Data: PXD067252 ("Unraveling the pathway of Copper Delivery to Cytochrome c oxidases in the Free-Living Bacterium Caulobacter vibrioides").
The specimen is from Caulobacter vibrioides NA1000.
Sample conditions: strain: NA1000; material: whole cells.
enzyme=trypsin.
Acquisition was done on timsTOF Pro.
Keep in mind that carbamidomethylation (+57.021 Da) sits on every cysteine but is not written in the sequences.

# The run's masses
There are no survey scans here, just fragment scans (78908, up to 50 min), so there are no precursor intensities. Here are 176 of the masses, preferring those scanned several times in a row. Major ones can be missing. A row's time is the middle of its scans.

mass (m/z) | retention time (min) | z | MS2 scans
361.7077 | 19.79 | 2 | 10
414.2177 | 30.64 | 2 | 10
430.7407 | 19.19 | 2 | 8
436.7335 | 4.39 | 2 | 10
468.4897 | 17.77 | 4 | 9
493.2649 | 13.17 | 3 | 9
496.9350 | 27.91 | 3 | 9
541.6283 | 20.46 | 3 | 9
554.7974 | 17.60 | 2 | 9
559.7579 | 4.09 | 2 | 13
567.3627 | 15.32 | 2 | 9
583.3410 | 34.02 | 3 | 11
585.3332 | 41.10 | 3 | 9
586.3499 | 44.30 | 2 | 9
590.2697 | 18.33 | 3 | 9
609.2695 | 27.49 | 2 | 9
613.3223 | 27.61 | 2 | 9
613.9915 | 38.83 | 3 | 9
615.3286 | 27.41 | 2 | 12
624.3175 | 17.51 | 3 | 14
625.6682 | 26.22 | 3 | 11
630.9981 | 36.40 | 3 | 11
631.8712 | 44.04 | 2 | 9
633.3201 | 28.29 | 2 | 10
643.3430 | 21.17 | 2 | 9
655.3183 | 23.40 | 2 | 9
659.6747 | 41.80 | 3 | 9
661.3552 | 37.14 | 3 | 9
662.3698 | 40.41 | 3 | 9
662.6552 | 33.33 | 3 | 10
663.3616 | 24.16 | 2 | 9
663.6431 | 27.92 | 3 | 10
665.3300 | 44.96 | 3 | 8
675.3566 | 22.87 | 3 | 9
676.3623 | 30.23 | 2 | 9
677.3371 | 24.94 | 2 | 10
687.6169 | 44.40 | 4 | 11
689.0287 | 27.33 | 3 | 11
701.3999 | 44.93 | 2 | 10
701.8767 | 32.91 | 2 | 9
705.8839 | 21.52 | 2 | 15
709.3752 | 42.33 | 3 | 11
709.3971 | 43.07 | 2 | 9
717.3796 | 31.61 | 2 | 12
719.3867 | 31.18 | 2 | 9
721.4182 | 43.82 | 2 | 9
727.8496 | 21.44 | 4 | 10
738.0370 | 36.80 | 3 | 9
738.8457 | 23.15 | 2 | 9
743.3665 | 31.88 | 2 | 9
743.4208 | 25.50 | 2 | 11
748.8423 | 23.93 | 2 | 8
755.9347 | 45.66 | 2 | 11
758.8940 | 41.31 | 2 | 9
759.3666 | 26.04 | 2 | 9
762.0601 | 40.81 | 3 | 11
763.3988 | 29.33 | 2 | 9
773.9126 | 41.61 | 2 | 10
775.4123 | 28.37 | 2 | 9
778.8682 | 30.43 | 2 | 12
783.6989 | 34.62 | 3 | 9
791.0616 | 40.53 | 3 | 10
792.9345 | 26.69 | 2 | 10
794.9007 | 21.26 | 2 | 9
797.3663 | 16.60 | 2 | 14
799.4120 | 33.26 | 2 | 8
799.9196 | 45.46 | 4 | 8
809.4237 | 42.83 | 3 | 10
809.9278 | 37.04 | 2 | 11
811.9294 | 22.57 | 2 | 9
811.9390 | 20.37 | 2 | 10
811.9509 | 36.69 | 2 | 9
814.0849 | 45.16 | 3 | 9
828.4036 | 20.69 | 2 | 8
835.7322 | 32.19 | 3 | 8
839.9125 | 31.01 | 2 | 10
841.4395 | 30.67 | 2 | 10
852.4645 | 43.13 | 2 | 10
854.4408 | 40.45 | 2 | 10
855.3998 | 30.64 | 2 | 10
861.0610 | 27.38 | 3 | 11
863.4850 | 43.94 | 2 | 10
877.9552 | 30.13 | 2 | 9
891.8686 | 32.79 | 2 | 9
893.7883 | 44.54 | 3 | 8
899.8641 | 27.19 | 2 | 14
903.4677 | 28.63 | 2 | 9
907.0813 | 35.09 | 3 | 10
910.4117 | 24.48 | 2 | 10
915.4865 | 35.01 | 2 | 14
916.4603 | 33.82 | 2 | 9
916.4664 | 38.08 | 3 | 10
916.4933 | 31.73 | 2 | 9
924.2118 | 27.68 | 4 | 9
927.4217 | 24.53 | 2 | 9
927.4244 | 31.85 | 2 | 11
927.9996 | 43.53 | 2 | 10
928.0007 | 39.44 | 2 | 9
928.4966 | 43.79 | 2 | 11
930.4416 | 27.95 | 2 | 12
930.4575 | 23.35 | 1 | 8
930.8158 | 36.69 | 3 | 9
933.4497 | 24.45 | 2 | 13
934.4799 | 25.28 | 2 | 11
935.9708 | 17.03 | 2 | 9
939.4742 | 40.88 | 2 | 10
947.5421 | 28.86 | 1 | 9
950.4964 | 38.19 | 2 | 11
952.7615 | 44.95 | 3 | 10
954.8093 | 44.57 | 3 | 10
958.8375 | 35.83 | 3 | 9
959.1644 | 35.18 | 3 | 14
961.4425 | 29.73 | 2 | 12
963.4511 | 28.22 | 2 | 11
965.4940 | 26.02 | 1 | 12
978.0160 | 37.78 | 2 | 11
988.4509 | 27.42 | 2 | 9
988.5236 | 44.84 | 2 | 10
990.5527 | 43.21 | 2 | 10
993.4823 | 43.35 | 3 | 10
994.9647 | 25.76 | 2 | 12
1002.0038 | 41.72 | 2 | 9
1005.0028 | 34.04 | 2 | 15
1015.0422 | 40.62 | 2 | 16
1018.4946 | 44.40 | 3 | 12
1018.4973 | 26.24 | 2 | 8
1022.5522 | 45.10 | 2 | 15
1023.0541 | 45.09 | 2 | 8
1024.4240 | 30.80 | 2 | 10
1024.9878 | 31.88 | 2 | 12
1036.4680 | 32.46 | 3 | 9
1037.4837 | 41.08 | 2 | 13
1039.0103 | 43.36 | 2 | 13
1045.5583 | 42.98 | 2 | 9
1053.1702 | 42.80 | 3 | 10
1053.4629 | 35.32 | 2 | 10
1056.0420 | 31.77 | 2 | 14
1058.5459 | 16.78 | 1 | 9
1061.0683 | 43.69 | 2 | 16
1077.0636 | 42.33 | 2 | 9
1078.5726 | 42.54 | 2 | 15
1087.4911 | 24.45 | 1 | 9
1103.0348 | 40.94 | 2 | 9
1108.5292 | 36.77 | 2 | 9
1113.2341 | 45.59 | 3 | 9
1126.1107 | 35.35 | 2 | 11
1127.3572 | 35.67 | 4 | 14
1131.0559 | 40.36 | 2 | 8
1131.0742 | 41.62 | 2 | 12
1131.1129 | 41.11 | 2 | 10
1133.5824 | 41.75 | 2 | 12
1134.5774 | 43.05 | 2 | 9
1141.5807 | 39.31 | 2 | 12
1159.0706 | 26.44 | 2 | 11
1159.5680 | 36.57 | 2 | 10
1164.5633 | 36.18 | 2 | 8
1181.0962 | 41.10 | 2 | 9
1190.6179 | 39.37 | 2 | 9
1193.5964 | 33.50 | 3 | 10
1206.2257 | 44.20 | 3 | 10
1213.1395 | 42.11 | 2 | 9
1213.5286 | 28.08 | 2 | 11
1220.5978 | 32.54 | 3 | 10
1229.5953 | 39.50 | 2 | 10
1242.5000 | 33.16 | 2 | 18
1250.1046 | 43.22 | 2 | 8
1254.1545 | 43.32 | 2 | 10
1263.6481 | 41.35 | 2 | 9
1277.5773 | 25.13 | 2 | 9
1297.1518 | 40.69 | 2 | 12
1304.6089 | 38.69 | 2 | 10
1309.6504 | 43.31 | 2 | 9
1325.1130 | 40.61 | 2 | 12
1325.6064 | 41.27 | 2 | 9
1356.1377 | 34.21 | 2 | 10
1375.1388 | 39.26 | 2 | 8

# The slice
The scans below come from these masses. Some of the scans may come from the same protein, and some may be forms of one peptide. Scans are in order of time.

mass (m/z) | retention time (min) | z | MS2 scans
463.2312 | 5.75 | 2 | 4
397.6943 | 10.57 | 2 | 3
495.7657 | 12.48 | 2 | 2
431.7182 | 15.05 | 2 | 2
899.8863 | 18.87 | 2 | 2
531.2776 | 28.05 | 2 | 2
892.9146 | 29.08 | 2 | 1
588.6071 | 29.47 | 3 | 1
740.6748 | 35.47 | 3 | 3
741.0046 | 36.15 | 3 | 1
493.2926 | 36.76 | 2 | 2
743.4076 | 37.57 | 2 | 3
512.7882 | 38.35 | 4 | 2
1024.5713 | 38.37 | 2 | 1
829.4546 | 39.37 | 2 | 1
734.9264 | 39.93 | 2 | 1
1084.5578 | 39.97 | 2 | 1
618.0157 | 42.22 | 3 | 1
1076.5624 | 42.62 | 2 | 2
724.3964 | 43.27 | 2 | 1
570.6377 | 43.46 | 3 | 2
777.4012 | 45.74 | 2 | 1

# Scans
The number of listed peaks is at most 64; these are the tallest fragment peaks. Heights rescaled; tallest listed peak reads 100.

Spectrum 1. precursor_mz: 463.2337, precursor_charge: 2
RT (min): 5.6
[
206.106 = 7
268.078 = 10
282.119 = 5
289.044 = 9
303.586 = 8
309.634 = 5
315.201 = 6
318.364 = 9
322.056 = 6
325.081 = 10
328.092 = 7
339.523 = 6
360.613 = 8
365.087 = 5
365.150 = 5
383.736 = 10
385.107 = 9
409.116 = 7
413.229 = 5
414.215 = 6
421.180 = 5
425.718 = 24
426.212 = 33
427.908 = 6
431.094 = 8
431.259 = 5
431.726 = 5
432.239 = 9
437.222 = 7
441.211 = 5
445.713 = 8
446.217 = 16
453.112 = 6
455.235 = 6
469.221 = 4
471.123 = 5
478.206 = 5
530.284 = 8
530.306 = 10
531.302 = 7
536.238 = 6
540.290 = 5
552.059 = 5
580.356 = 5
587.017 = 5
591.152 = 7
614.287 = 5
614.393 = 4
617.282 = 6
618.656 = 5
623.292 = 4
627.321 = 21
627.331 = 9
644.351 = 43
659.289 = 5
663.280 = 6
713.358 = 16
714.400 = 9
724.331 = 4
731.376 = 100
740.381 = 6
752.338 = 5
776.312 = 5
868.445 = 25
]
Matches:
1. GHSNVQGAR - 99%
Protein: NAD-dependent formate dehydrogenase alpha subunit (CCNA_01301, A0A0H3C930)
Fragment assignments: 282.119 [b(3)] | 413.229 [y(4)-H2O] | 414.215 [y(4)-NH3] | 425.718 [y(8)-H2O^2+] | 426.212 [y(8)-NH3^2+] | 478.206 [b(5)-NH3] | 530.306 [y(5)] | 623.292 [b(6)] | 627.321 [y(6)-NH3] | 644.351 [y(6)] | 663.280 [b(7)-NH3] | 731.376 [y(7)] | 868.445 [y(8)]

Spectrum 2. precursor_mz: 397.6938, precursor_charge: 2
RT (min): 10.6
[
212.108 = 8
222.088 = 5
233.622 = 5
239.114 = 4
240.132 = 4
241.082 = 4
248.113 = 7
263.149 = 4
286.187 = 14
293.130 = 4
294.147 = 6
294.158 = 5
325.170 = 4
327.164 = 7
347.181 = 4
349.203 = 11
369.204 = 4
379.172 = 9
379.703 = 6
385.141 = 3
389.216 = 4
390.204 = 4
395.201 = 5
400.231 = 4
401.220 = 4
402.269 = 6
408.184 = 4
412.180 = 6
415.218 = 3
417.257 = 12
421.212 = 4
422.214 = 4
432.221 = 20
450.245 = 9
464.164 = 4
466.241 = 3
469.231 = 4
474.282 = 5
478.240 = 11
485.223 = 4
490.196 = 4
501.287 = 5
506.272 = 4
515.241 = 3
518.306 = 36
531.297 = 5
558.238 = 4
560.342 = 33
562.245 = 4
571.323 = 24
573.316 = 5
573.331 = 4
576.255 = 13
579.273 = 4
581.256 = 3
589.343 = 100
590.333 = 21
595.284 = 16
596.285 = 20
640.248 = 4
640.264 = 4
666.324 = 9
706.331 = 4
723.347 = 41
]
Matches:
1. AGAYQER - 90%
Protein: Iron-regulated outer membrane virulence protein (CCNA_01196, A0A0H3C8V7)
Fragment assignments: 432.221 [y(3)] | 595.284 [y(4)] | 666.324 [y(5)] | 723.347 [y(6)]

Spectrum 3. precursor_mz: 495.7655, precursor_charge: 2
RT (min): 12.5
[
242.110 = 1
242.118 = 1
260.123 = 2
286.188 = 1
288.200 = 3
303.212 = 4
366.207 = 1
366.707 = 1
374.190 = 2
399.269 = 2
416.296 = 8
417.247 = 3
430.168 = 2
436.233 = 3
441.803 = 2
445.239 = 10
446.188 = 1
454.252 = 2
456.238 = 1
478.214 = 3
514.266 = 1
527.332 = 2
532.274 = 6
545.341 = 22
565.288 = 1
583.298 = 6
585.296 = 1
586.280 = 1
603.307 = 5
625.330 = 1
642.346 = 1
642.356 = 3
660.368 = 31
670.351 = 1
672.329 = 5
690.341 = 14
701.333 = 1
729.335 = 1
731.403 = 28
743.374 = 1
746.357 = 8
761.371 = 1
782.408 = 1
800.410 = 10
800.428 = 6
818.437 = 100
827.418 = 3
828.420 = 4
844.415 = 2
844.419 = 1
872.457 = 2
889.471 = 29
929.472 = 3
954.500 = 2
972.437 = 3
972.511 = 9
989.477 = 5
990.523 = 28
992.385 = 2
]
Matches:
1. TASADEIRK - 99%
Protein: DnaJ-class molecular chaperone (CCNA_02860, A0A0H3CBN0)
Fragment assignments: 242.110 [b(3)-H2O] | 260.123 [b(3)] | 286.188 [y(2)-NH3] | 303.212 [y(2)] | 366.207 [y(6)^2+] | 399.269 [y(3)-NH3] | 416.296 [y(3)] | 436.233 [y(8)-H2O^2+] | 445.239 [y(8)^2+] | 446.188 [b(5)] | 527.332 [y(4)-H2O] | 545.341 [y(4)] | 642.356 [y(5)-H2O] | 660.368 [y(5)] | 731.403 [y(6)] | 800.428 [y(7)-H2O] | 818.437 [y(7)] | 844.415 [b(8)] | 872.457 [y(8)-NH3] | 889.471 [y(8)] | 990.523 [prec]

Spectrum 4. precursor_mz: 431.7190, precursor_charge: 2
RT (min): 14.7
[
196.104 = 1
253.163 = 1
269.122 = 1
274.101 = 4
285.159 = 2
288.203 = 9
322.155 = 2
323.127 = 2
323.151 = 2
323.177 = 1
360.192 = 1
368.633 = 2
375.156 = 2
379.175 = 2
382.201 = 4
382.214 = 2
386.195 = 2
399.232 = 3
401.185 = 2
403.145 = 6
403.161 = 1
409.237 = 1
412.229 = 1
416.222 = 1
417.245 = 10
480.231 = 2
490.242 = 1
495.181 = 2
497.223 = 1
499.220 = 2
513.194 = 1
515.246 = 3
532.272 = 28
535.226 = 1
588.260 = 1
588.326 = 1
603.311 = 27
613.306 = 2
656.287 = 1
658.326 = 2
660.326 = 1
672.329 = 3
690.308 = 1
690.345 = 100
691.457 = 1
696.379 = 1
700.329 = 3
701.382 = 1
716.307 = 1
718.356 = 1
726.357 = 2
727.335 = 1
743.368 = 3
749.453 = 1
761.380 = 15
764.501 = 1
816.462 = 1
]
Against scan 3, this peptide measures about 128.09 Da lighter. Shifted by that mass: scan 3's y(3) to 288.203 (y(2) here), y(4) to 417.245 (y(3) here), y(5) to 532.272 (y(4) here), y(6) to 603.311 (y(5) here), y(7) to 690.345 (y(6) here).
Matches:
1. TASADEIR - 99%
Protein: DnaJ-class molecular chaperone (CCNA_02860, A0A0H3CBN0)
Fragment assignments: 274.101 [SAD internal] | 288.203 [y(2)] | 399.232 [y(3)-H2O] | 403.145 [SADE internal] | 417.245 [y(3)] | 515.246 [y(4)-NH3] | 532.272 [y(4)] | 603.311 [y(5)] | 672.329 [y(6)-H2O] | 690.345 [y(6)] | 743.368 [y(7)-H2O] | 761.380 [y(7)]

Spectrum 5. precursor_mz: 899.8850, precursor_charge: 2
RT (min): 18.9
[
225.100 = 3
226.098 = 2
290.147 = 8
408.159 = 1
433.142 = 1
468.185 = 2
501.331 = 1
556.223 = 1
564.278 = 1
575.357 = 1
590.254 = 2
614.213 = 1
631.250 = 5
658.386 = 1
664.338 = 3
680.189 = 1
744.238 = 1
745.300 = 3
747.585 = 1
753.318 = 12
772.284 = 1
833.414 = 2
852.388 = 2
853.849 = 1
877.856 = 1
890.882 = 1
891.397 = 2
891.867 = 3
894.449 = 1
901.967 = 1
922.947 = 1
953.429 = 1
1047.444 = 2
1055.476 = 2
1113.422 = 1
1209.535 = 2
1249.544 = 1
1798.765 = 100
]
Matches:
1. SHDQYNTTVYGQDDR - 99%
Protein: NAD-dependent formate dehydrogenase alpha subunit (CCNA_01301, A0A0H3C930)
Fragment assignments: 225.100 [b(2)] | 290.147 [y(2)] | 468.185 [b(4)] | 590.254 [y(5)] | 631.250 [b(5)] | 745.300 [b(6)] | 753.318 [y(6)] | 852.388 [y(7)] | 890.882 [prec-H2O^2+] | 953.429 [y(8)] | 1798.765 [prec]

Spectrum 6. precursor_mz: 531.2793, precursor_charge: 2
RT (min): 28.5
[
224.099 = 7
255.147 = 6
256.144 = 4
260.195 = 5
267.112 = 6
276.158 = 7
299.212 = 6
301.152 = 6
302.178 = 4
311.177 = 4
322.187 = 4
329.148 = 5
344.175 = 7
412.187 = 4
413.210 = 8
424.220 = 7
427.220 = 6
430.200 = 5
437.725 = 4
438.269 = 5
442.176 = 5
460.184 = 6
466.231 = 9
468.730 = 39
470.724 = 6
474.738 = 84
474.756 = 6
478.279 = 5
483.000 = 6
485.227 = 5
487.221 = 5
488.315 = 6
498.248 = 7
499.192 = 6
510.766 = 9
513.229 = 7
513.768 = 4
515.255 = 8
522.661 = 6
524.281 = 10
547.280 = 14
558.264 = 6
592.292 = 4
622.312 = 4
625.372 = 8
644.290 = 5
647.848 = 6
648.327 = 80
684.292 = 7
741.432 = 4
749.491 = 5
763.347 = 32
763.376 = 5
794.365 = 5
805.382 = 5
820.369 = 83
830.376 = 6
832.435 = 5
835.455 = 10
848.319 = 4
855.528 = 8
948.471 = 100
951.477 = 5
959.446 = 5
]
Matches:
1. LKGDTWWR - 99%
Protein: Iron-regulated outer membrane virulence protein (CCNA_01196, A0A0H3C8V7)
Fragment assignments: 299.212 [b(3)] | 301.152 [KGD internal] | 344.175 [y(2)-NH3] | 460.184 [GDTW internal] | 466.231 [y(7)-NH3^2+] | 474.738 [y(7)^2+] | 498.248 [b(5)-NH3] | 547.280 [y(3)] | 648.327 [y(4)] | 763.347 [y(5)] | 820.369 [y(6)] | 948.471 [y(7)]

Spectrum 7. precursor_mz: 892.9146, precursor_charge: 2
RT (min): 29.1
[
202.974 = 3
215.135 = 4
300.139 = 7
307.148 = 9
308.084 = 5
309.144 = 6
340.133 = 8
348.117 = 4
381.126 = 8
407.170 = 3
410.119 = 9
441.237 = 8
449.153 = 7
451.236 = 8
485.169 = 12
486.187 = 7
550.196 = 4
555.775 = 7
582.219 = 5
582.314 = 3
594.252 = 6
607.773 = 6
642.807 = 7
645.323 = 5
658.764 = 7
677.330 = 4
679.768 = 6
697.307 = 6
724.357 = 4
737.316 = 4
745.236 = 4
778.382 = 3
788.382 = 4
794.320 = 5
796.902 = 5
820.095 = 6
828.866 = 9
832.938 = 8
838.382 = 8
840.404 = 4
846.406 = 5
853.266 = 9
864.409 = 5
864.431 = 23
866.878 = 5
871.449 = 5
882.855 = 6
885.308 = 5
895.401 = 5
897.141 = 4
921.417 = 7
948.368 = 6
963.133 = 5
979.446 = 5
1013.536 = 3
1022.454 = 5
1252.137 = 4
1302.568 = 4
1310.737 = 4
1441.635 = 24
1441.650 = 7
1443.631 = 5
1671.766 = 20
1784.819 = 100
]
Matches:
1. LTEPMAYDPADDRYK - 90%
Protein: NAD-dependent formate dehydrogenase alpha subunit (CCNA_01301, A0A0H3C930)
Fragment assignments: 215.135 [b(2)] | 441.237 [b(4)] | 846.406 [y(7)-H2O] | 864.431 [y(7)] | 921.417 [b(8)] | 979.446 [y(8)] | 1441.635 [y(12)] | 1784.819 [prec]

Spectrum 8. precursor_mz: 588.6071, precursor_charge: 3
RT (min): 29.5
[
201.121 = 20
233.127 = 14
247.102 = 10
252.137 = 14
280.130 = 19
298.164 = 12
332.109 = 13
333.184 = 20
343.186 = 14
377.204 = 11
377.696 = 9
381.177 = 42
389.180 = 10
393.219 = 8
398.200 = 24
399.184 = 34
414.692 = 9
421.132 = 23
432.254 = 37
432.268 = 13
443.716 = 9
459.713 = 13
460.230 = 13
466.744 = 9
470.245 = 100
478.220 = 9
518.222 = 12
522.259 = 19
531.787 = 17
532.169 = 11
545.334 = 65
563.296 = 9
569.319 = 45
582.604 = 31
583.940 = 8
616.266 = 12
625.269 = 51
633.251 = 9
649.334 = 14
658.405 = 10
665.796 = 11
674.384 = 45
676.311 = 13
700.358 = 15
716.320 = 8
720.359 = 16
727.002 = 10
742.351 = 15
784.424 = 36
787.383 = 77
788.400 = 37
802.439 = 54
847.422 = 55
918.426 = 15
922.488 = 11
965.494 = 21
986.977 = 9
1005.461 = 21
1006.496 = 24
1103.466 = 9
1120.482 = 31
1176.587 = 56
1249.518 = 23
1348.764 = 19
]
Matches:
1. QSVTVEDSMSMVHASR - 99%
Protein: NAD-dependent formate dehydrogenase alpha subunit (CCNA_01301, A0A0H3C930)
Fragment assignments: 332.109 [EDS internal] | 333.184 [y(3)] | 398.200 [b(4)-H2O] | 399.184 [b(4)-NH3] | 459.713 [y(8)^2+] | 470.245 [y(4)] | 569.319 [y(5)] | 582.604 [prec-H2O^3+] | 616.266 [y(11)-H2O^2+] | 625.269 [y(11)^2+] | 665.796 [y(12)-H2O^2+] | 700.358 [y(6)] | 716.320 [b(13)^2+] | 787.383 [y(7)] | 918.426 [y(8)] | 1005.461 [y(9)] | 1103.466 [y(10)-NH3] | 1120.482 [y(10)] | 1249.518 [y(11)]
Likely co-fragmented peptide: DPYQELGVTR [z=2] - 432.254 [y(4)] | 633.251 [b(5)] | 674.384 [y(6)] | 802.439 [y(7)]

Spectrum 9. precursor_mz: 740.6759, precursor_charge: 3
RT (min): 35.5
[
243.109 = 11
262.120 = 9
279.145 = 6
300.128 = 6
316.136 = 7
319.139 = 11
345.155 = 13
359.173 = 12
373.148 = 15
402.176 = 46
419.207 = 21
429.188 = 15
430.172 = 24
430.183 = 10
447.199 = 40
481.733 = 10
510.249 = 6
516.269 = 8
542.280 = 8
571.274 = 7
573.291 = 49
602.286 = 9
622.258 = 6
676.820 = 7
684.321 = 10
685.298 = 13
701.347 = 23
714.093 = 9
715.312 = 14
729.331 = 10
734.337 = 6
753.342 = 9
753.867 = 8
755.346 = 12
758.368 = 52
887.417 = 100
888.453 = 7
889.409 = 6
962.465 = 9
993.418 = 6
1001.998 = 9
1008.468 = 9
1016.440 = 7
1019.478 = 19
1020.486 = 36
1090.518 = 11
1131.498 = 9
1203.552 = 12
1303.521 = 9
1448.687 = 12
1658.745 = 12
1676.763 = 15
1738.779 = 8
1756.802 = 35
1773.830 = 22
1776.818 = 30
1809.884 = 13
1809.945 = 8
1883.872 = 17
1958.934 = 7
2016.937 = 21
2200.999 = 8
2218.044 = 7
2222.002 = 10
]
Matches:
1. GFGGQPGNGPFNAGGFGQGGFHR - 99%
Protein: DnaJ-class molecular chaperone (CCNA_02860, A0A0H3CBN0)
Fragment assignments: 243.109 [GGQ internal] | 262.120 [b(3)] | 300.128 [NAGG internal] | 319.139 [b(4)] | 359.173 [PFN internal] | 419.207 [a(5)] | 429.188 [b(5)-H2O] | 430.172 [b(5)-NH3] | 447.199 [b(5)] | 481.733 [y(9)^2+] | 510.249 [y(10)^2+] | 516.269 [y(4)] | 573.291 [y(5)] | 684.321 [y(6)-NH3] | 701.347 [y(6)] | 715.312 [b(8)] | 753.342 [y(15)^2+] | 758.368 [y(7)] | 887.417 [y(18)^2+] | 962.465 [y(9)] | 1008.468 [y(21)^2+] | 1016.440 [b(11)] | 1019.478 [y(10)] | 1090.518 [y(11)] | 1448.687 [y(14)] | 1676.763 [y(17)] | 1756.802 [y(18)-NH3] | 1773.830 [y(18)] | 1958.934 [y(20)]

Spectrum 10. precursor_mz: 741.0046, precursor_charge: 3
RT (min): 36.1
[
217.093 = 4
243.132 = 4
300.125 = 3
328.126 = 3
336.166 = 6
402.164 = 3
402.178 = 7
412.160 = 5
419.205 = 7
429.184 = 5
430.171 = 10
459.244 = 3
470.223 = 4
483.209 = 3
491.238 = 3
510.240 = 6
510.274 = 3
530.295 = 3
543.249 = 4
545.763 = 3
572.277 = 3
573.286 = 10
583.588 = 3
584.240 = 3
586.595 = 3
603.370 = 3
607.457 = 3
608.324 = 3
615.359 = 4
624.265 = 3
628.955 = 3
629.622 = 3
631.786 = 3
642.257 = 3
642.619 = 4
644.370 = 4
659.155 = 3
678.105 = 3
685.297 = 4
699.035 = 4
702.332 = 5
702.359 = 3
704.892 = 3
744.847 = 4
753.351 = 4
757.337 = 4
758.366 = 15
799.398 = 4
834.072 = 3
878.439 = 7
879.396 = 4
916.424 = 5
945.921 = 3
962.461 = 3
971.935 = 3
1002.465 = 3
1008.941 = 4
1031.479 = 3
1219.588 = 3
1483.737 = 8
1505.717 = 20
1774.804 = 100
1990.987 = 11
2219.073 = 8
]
Relative to scan 9, this peptide measures about 0.99 Da heavier. Shared peaks include that scan's y(5), y(7), y(9), y(10)^2+ and y(15)^2+. Moved by the same mass, divided by the ion's charge: that scan's y(18) to 1774.804, y(21)^2+ to 1008.941.
Matches:
1. GFGGQPGN[Deamidated]GPFNAGGFGQGGFHR - 85%
Protein: DnaJ-class molecular chaperone (CCNA_02860, A0A0H3CBN0)
Fragment assignments: 429.184 [b(5)-H2O] | 430.171 [b(5)-NH3] | 459.244 [y(3)] | 510.240 [y(10)^2+] | 545.763 [y(11)^2+] | 573.286 [y(5)] | 584.240 [b(7)-NH3] | 744.847 [y(15)-NH3^2+] | 753.351 [y(15)^2+] | 758.366 [y(7)] | 879.396 [y(18)-NH3^2+] | 962.461 [y(9)] | 971.935 [y(20)-NH3^2+] | 1002.465 [y(10)-NH3] | 1008.941 [y(21)^2+] | 1505.717 [y(15)] | 1774.804 [y(18)]

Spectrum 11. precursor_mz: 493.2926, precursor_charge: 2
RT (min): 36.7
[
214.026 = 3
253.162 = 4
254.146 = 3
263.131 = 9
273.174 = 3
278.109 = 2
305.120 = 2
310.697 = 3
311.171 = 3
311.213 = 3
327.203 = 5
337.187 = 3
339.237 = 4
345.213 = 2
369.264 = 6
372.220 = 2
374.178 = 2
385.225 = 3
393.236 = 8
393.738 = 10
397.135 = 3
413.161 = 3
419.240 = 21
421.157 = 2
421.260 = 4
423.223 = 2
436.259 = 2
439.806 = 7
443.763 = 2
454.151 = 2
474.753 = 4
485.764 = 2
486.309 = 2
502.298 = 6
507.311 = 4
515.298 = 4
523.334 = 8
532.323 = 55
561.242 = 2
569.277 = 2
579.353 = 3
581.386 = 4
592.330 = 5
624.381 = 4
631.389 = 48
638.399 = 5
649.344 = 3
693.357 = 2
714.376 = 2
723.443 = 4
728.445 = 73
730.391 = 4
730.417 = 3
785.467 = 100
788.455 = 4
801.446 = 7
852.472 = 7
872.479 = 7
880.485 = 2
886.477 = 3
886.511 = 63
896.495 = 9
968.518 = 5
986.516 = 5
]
Matches:
1. VTGPVLRPF - 99%
Protein: YGGT family membrane protein (CCNA_03736, A0A0H3CCC2)
Fragment assignments: 337.187 [b(4)-H2O] | 393.236 [y(7)^2+] | 419.240 [y(3)] | 436.259 [b(5)-H2O] | 443.763 [y(8)^2+] | 515.298 [y(4)-NH3] | 532.323 [y(4)] | 631.389 [y(5)] | 723.443 [b(7)] | 728.445 [y(6)] | 785.467 [y(7)] | 886.511 [y(8)]

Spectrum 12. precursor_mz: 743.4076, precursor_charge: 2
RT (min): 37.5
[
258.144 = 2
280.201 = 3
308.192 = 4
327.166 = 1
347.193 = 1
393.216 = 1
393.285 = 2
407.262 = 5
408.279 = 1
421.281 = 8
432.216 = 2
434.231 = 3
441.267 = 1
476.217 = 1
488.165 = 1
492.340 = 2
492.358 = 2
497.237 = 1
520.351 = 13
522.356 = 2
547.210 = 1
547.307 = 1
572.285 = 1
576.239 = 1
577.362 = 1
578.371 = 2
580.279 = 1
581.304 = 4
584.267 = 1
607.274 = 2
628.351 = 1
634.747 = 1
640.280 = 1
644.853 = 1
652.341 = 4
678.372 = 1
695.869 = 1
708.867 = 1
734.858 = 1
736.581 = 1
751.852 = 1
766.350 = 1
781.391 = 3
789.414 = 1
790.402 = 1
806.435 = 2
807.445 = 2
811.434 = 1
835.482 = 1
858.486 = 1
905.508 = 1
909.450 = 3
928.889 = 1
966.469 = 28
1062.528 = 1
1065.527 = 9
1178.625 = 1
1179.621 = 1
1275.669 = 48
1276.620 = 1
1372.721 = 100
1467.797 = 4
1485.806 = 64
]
Matches:
1. LPPLVGQEAFSTAR - 99%
Protein: Iron-regulated outer membrane virulence protein (CCNA_01196, A0A0H3C8V7)
Fragment assignments: 280.201 [a(3)] | 308.192 [b(3)] | 393.285 [a(4)] | 407.262 [PPLV internal] | 421.281 [b(4)] | 434.231 [y(4)] | 476.217 [QEAF internal] | 520.351 [b(5)] | 577.362 [b(6)] | 581.304 [y(5)] | 652.341 [y(6)] | 781.391 [y(7)] | 905.508 [b(9)] | 909.450 [y(8)] | 966.469 [y(9)] | 1065.527 [y(10)] | 1178.625 [y(11)] | 1179.621 [y(11) isotope] | 1275.669 [y(12)] | 1372.721 [y(13)] | 1485.806 [prec]

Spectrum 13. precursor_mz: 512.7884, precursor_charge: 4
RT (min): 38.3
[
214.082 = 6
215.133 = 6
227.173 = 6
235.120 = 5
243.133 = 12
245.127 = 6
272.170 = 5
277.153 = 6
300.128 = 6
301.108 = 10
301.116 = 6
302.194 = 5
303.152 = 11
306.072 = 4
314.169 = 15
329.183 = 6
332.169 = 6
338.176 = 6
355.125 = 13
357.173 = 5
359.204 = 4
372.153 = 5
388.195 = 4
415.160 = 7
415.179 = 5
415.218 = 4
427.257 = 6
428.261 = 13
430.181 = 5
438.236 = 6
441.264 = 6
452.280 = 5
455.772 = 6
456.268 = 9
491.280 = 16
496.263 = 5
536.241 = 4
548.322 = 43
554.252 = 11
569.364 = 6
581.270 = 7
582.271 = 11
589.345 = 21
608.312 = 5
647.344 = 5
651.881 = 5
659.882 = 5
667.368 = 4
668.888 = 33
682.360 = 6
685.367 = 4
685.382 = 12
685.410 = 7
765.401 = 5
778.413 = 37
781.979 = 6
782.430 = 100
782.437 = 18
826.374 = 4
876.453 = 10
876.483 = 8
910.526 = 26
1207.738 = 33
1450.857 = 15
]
Matches:
1. GGQGDALIELAIKPHPIYR - 99%
Protein: DnaJ-class molecular chaperone (CCNA_02860, A0A0H3CBN0)
Fragment assignments: 235.120 [PH internal] | 300.128 [b(4)] | 301.116 [QGD internal] | 338.176 [y(2)] | 372.153 [QGDA internal] | 415.160 [b(5)] | 427.257 [ALIE internal] | 455.772 [y(7)^2+] | 548.322 [y(4)] | 581.270 [b(7)-H2O] | 659.882 [y(11)-H2O^2+] | 668.888 [y(11)^2+] | 685.382 [y(5)] | 765.401 [y(6)-NH3] | 781.979 [y(13)^2+] | 782.430 [y(6)] | 910.526 [y(7)] | 1207.738 [y(10)]

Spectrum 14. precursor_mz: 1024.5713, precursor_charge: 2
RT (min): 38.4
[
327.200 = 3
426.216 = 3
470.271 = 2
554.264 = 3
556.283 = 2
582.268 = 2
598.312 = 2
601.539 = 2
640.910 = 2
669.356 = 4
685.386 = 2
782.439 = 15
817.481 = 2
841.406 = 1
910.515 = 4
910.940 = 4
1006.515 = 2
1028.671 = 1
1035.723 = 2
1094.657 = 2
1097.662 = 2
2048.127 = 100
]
The same neutral mass as scan 13, at another charge and at about the same time. The peaks in common include scan 13's y(5), y(6) and y(7).
Matches:
1. GGQGDALIELAIKPHPIYR - 90%
Protein: DnaJ-class molecular chaperone (CCNA_02860, A0A0H3CBN0)
Fragment assignments: 685.386 [y(5)] | 782.439 [y(6)] | 817.481 [y(14)^2+] | 841.406 [b(9)] | 910.515 [y(7)] | 1094.657 [y(9)] | 2048.127 [prec]

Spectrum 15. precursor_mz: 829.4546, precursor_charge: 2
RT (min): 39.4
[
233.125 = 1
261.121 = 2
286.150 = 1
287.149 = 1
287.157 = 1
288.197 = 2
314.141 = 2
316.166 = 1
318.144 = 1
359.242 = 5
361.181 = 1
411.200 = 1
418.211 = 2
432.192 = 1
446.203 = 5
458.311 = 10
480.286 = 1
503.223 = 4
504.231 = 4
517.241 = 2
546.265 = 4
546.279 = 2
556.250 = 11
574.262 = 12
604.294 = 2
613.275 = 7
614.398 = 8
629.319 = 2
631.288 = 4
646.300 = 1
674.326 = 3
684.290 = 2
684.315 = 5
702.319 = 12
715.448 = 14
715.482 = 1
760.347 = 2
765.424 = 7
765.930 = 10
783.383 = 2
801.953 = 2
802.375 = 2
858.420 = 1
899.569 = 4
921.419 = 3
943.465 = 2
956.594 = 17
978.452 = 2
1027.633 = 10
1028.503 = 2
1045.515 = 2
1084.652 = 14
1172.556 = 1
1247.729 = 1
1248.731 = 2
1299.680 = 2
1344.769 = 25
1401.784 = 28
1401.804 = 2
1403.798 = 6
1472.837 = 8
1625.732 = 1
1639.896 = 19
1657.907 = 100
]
Matches:
1. GAGAGPYGAGALTGVVALR - 99%
Protein: Iron-regulated outer membrane virulence protein (CCNA_01196, A0A0H3C8V7)
Fragment assignments: 286.150 [a(5)] | 314.141 [b(5)] | 318.144 [GPY internal] | 359.242 [y(3)] | 411.200 [b(6)] | 446.203 [PYGAG internal] | 458.311 [y(4)] | 517.241 [PYGAGA internal] | 546.265 [a(7)] | 556.250 [b(7)-H2O] | 574.262 [b(7)] | 613.275 [b(8)-H2O] | 614.398 [y(6)] | 631.288 [b(8)] | 674.326 [a(9)] | 684.315 [b(9)-H2O] | 702.319 [b(9)] | 715.448 [y(7)] | 765.424 [y(17)^2+] | 765.930 [y(17)^2+ isotope] | 899.569 [y(9)] | 943.465 [b(12)] | 956.594 [y(10)] | 1027.633 [y(11)] | 1084.652 [y(12)] | 1247.729 [y(13)] | 1248.731 [y(13) isotope] | 1299.680 [b(16)] | 1344.769 [y(14)] | 1401.784 [y(15)] | 1472.837 [y(16)] | 1657.907 [prec]

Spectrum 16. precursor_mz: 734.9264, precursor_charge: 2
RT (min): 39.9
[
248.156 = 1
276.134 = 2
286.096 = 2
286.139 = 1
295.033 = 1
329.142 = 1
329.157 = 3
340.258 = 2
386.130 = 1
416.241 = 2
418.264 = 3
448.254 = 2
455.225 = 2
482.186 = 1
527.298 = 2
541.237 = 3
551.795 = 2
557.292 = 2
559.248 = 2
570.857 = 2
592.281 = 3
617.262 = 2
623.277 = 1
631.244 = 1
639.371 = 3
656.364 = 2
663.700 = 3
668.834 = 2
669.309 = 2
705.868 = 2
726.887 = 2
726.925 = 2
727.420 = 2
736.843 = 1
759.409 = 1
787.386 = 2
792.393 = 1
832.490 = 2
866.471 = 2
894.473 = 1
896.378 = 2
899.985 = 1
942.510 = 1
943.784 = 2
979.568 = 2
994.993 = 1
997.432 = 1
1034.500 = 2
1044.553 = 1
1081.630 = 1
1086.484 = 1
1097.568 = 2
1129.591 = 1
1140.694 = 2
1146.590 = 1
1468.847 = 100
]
Matches:
1. RGDPDVLLLTTLR - 90%
Protein: NAD-dependent formate dehydrogenase alpha subunit (CCNA_01301, A0A0H3C930)
Fragment assignments: 329.157 [b(3)] | 541.237 [b(5)] | 570.857 [y(10)^2+] | 623.277 [b(6)-NH3] | 639.371 [b(12)-NH3^2+] | 866.471 [b(8)] | 979.568 [b(9)] | 1140.694 [y(10)] | 1468.847 [prec]

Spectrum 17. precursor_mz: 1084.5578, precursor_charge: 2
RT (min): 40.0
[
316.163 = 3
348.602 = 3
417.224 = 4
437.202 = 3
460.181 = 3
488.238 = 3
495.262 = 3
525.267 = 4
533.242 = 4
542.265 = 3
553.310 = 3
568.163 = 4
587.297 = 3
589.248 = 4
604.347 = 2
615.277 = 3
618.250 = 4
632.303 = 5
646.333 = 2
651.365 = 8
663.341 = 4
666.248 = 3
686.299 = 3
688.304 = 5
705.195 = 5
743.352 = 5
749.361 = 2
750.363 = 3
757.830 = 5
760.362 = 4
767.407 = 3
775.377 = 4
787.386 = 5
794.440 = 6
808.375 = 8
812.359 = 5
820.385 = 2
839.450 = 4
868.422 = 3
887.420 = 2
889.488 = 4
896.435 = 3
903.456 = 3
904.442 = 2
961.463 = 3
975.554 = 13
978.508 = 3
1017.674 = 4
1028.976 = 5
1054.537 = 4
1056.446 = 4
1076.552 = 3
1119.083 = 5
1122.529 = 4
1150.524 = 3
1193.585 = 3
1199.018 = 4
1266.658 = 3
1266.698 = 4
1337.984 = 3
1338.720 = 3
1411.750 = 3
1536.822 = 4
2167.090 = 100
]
Matches:
1. NTVAM[Oxidation]VQAAGYAPQVVEYLK - 90%
Protein: Arsenate reductase (CCNA_01571, A0A0H3C8A8)
Fragment assignments: 533.242 [b(5)] | 615.277 [b(6)-NH3] | 632.303 [b(6)] | 651.365 [y(5)] | 743.352 [b(7)-NH3] | 760.362 [b(7)] | 767.407 [b(8)-CH4SO] | 975.554 [y(8)] | 1122.529 [b(11)] | 1193.585 [b(12)] | 1266.658 [y(11)] | 1536.822 [y(14)]

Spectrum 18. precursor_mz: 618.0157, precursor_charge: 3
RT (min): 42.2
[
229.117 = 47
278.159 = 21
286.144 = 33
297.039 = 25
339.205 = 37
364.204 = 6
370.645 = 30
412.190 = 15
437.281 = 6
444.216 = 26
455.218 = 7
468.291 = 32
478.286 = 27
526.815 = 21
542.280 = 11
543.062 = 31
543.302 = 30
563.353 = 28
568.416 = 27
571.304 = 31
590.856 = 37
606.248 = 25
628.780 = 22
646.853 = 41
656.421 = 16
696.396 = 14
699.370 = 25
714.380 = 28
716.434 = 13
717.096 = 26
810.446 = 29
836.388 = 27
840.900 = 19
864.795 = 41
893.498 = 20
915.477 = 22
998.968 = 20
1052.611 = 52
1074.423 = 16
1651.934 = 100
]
Matches:
1. TVGVWEKPPAALLDSLR - 90%
Protein: NAD-dependent formate dehydrogenase alpha subunit (CCNA_01301, A0A0H3C930)
Fragment assignments: 339.205 [b(4)-H2O] | 478.286 [y(9)^2+] | 526.815 [y(10)^2+] | 543.302 [b(5)] | 590.856 [y(11)^2+] | 646.853 [y(12)-NH3^2+] | 716.434 [y(6)] | 1052.611 [y(10)] | 1651.934 [y(15)]

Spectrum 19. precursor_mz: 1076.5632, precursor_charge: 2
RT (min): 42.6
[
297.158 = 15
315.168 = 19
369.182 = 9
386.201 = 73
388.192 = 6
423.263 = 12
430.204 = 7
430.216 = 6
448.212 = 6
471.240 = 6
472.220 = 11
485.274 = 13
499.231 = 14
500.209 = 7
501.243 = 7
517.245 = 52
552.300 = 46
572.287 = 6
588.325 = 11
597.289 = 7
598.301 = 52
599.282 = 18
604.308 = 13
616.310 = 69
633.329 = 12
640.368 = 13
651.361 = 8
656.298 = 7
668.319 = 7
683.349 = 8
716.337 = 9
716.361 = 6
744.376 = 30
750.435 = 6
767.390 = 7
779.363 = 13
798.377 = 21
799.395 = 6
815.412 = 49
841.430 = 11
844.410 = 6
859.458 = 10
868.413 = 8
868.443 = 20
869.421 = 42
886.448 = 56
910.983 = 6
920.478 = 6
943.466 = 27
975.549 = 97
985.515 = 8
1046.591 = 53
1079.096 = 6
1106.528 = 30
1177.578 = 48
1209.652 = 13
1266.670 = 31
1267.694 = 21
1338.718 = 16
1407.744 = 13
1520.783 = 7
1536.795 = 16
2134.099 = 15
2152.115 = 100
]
Compared with scan 17, this peptide measures about 15.99 Da lighter. The peaks in common include that scan's y(5), y(8), y(11) and y(14). Moved by the same mass: scan 17's b(5) to 517.245, b(6) to 616.310, b(7) to 744.376, b(11) to 1106.528, b(12) to 1177.578.
Matches:
1. NTVAMVQAAGYAPQVVEYLK - 99%
Protein: Arsenate reductase (CCNA_01571, A0A0H3C8A8)
Fragment assignments: 297.158 [b(3)-H2O] | 315.168 [b(3)] | 369.182 [b(4)-NH3] | 386.201 [b(4)] | 423.263 [y(3)] | 499.231 [b(5)-H2O] | 500.209 [b(5)-NH3] | 517.245 [b(5)] | 552.300 [y(4)] | 598.301 [b(6)-H2O] | 599.282 [b(6)-NH3] | 616.310 [b(6)] | 651.361 [y(5)] | 716.361 [PQVVEY internal] | 744.376 [b(7)] | 750.435 [y(6)] | 798.377 [b(8)-NH3] | 815.412 [b(8)] | 868.443 [b(9)-H2O] | 869.421 [b(9)-NH3] | 886.448 [b(9)] | 910.983 [y(17)-NH3^2+] | 943.466 [b(10)] | 975.549 [y(8)] | 1046.591 [y(9)] | 1106.528 [b(11)] | 1177.578 [b(12)] | 1209.652 [y(10)] | 1266.670 [y(11)] | 1536.795 [y(14)] | 2152.115 [prec]

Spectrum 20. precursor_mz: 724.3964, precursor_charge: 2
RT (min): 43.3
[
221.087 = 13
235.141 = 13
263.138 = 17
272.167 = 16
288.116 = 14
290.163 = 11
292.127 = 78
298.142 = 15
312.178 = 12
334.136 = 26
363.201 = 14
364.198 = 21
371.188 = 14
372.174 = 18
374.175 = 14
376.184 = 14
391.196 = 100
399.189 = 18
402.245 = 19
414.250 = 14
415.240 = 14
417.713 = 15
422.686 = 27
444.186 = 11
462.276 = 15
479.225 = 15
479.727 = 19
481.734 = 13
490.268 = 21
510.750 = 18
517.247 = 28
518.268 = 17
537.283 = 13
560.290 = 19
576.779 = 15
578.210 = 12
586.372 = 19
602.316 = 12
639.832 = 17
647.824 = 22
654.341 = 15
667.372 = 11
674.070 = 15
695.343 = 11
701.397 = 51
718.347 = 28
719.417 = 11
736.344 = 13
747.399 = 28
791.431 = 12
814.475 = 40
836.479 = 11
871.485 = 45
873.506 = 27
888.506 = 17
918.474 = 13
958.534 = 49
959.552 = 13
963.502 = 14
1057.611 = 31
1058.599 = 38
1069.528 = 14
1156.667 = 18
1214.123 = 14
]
Matches:
1. YGAVVSGLVEALGGR - 99%
Protein: DUF1330 domain-containing protein (CCNA_01232, A0A0H3C8Y6)
Fragment assignments: 292.127 [b(3)] | 363.201 [a(4)] | 391.196 [b(4)] | 402.245 [y(4)] | 490.268 [b(5)] | 602.316 [y(6)] | 701.397 [y(7)] | 747.399 [b(8)] | 814.475 [y(8)] | 871.485 [y(9)] | 958.534 [y(10)] | 1057.611 [y(11)] | 1156.667 [y(12)]

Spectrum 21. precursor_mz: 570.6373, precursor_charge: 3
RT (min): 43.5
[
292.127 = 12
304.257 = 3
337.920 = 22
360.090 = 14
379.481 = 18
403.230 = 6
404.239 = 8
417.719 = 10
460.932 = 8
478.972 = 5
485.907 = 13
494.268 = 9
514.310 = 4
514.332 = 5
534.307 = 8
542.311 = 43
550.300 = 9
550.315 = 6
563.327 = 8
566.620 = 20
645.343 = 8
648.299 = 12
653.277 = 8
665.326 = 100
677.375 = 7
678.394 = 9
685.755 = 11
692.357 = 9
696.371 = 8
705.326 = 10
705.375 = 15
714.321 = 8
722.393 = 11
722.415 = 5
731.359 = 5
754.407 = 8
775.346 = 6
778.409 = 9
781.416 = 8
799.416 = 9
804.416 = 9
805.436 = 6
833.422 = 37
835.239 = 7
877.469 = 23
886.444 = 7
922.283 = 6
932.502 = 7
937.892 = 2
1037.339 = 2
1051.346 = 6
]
Matches:
1. RNTAVYQVLDFLDR - 99%
Protein: YGGT family membrane protein (CCNA_03736, A0A0H3CCC2)
Fragment assignments: 292.127 [YQ internal] | 403.230 [y(3)] | 494.268 [y(8)-H2O^2+] | 514.310 [a(5)] | 542.311 [b(5)] | 550.300 [y(4)] | 645.343 [b(11)-H2O^2+] | 648.299 [y(5)-NH3] | 665.326 [y(5)] | 677.375 [a(6)] | 705.375 [b(6)] | 778.409 [y(6)] | 805.436 [a(7)] | 833.422 [b(7)] | 877.469 [y(7)] | 932.502 [b(8)]

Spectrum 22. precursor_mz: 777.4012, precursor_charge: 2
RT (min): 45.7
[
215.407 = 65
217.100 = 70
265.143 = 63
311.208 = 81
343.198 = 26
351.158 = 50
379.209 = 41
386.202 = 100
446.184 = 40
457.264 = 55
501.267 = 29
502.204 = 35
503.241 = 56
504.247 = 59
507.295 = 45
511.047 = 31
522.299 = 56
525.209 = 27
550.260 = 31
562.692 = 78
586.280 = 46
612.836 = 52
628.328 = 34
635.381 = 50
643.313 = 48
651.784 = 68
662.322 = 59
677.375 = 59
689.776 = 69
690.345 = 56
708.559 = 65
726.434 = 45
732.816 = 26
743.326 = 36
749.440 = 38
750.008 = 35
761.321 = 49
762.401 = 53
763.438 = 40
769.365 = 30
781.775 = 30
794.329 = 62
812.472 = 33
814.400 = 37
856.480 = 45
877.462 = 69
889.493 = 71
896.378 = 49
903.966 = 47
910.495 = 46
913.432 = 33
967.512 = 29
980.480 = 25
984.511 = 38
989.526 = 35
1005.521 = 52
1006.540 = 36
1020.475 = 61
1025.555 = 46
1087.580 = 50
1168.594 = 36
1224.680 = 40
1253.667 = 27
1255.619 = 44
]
Matches:
1. NTAVYQVLDFLDR - 90%
Protein: YGGT family membrane protein (CCNA_03736, A0A0H3CCC2)
Fragment assignments: 386.202 [b(4)] | 877.462 [y(7)] | 889.493 [b(8)] | 1005.521 [y(8)] | 1168.594 [y(9)]

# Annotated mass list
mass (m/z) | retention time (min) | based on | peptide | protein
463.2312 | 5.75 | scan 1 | GHSNVQGAR | NAD-dependent formate dehydrogenase alpha subunit (A0A0H3C930)
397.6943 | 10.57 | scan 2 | AGAYQER | Iron-regulated outer membrane virulence protein (A0A0H3C8V7)
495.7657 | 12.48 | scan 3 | TASADEIRK | DnaJ-class molecular chaperone (A0A0H3CBN0)
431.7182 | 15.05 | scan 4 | TASADEIR | DnaJ-class molecular chaperone (A0A0H3CBN0)
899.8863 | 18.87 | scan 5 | SHDQYNTTVYGQDDR | NAD-dependent formate dehydrogenase alpha subunit (A0A0H3C930)
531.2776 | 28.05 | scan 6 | LKGDTWWR | Iron-regulated outer membrane virulence protein (A0A0H3C8V7)
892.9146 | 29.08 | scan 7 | LTEPMAYDPADDRYK | NAD-dependent formate dehydrogenase alpha subunit (A0A0H3C930)
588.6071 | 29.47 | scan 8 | QSVTVEDSMSMVHASR | NAD-dependent formate dehydrogenase alpha subunit (A0A0H3C930)
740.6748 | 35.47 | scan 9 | GFGGQPGNGPFNAGGFGQGGFHR | DnaJ-class molecular chaperone (A0A0H3CBN0)
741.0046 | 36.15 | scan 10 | GFGGQPGN[Deamidated]GPFNAGGFGQGGFHR | DnaJ-class molecular chaperone (A0A0H3CBN0)
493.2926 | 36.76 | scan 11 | VTGPVLRPF | YGGT family membrane protein (A0A0H3CCC2)
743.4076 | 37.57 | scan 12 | LPPLVGQEAFSTAR | Iron-regulated outer membrane virulence protein (A0A0H3C8V7)
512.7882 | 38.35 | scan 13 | GGQGDALIELAIKPHPIYR | DnaJ-class molecular chaperone (A0A0H3CBN0)
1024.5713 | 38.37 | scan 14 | GGQGDALIELAIKPHPIYR | DnaJ-class molecular chaperone (A0A0H3CBN0)
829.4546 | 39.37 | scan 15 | GAGAGPYGAGALTGVVALR | Iron-regulated outer membrane virulence protein (A0A0H3C8V7)
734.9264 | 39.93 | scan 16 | RGDPDVLLLTTLR | NAD-dependent formate dehydrogenase alpha subunit (A0A0H3C930)
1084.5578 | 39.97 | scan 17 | NTVAM[Oxidation]VQAAGYAPQVVEYLK | Arsenate reductase (A0A0H3C8A8)
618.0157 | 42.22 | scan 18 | TVGVWEKPPAALLDSLR | NAD-dependent formate dehydrogenase alpha subunit (A0A0H3C930)
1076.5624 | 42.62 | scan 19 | NTVAMVQAAGYAPQVVEYLK | Arsenate reductase (A0A0H3C8A8)
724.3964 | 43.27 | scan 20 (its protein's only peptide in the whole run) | YGAVVSGLVEALGGR | DUF1330 domain-containing protein (A0A0H3C8Y6) (rests on one peptide)
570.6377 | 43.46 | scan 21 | RNTAVYQVLDFLDR | YGGT family membrane protein (A0A0H3CCC2)
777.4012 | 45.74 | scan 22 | NTAVYQVLDFLDR | YGGT family membrane protein (A0A0H3CCC2)

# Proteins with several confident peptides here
- Scans 1, 5, 7, 8, 16 and 18: 6 peptides of NAD-dependent formate dehydrogenase alpha subunit (CCNA_01301, A0A0H3C930). These scans cover residues 113-127, 403-428, 522-537 and 637-664 of its 762 residues.
- Scans 2, 6, 12 and 15: 4 peptides of Iron-regulated outer membrane virulence protein (CCNA_01196, A0A0H3C8V7). These scans cover residues 20-33, 121-139, 222-228 and 410-417 of its 659 residues.
- Scans 3, 4, 9, 10, 13 and 14: 4 peptides of DnaJ-class molecular chaperone (CCNA_02860, A0A0H3CBN0). These scans cover residues 14-22, 80-102 and 199-217 of its 314 residues.
- Scans 11, 21 and 22: 3 peptides of YGGT family membrane protein (CCNA_03736, A0A0H3CCC2). These scans cover residues 41-63 of its 104 residues.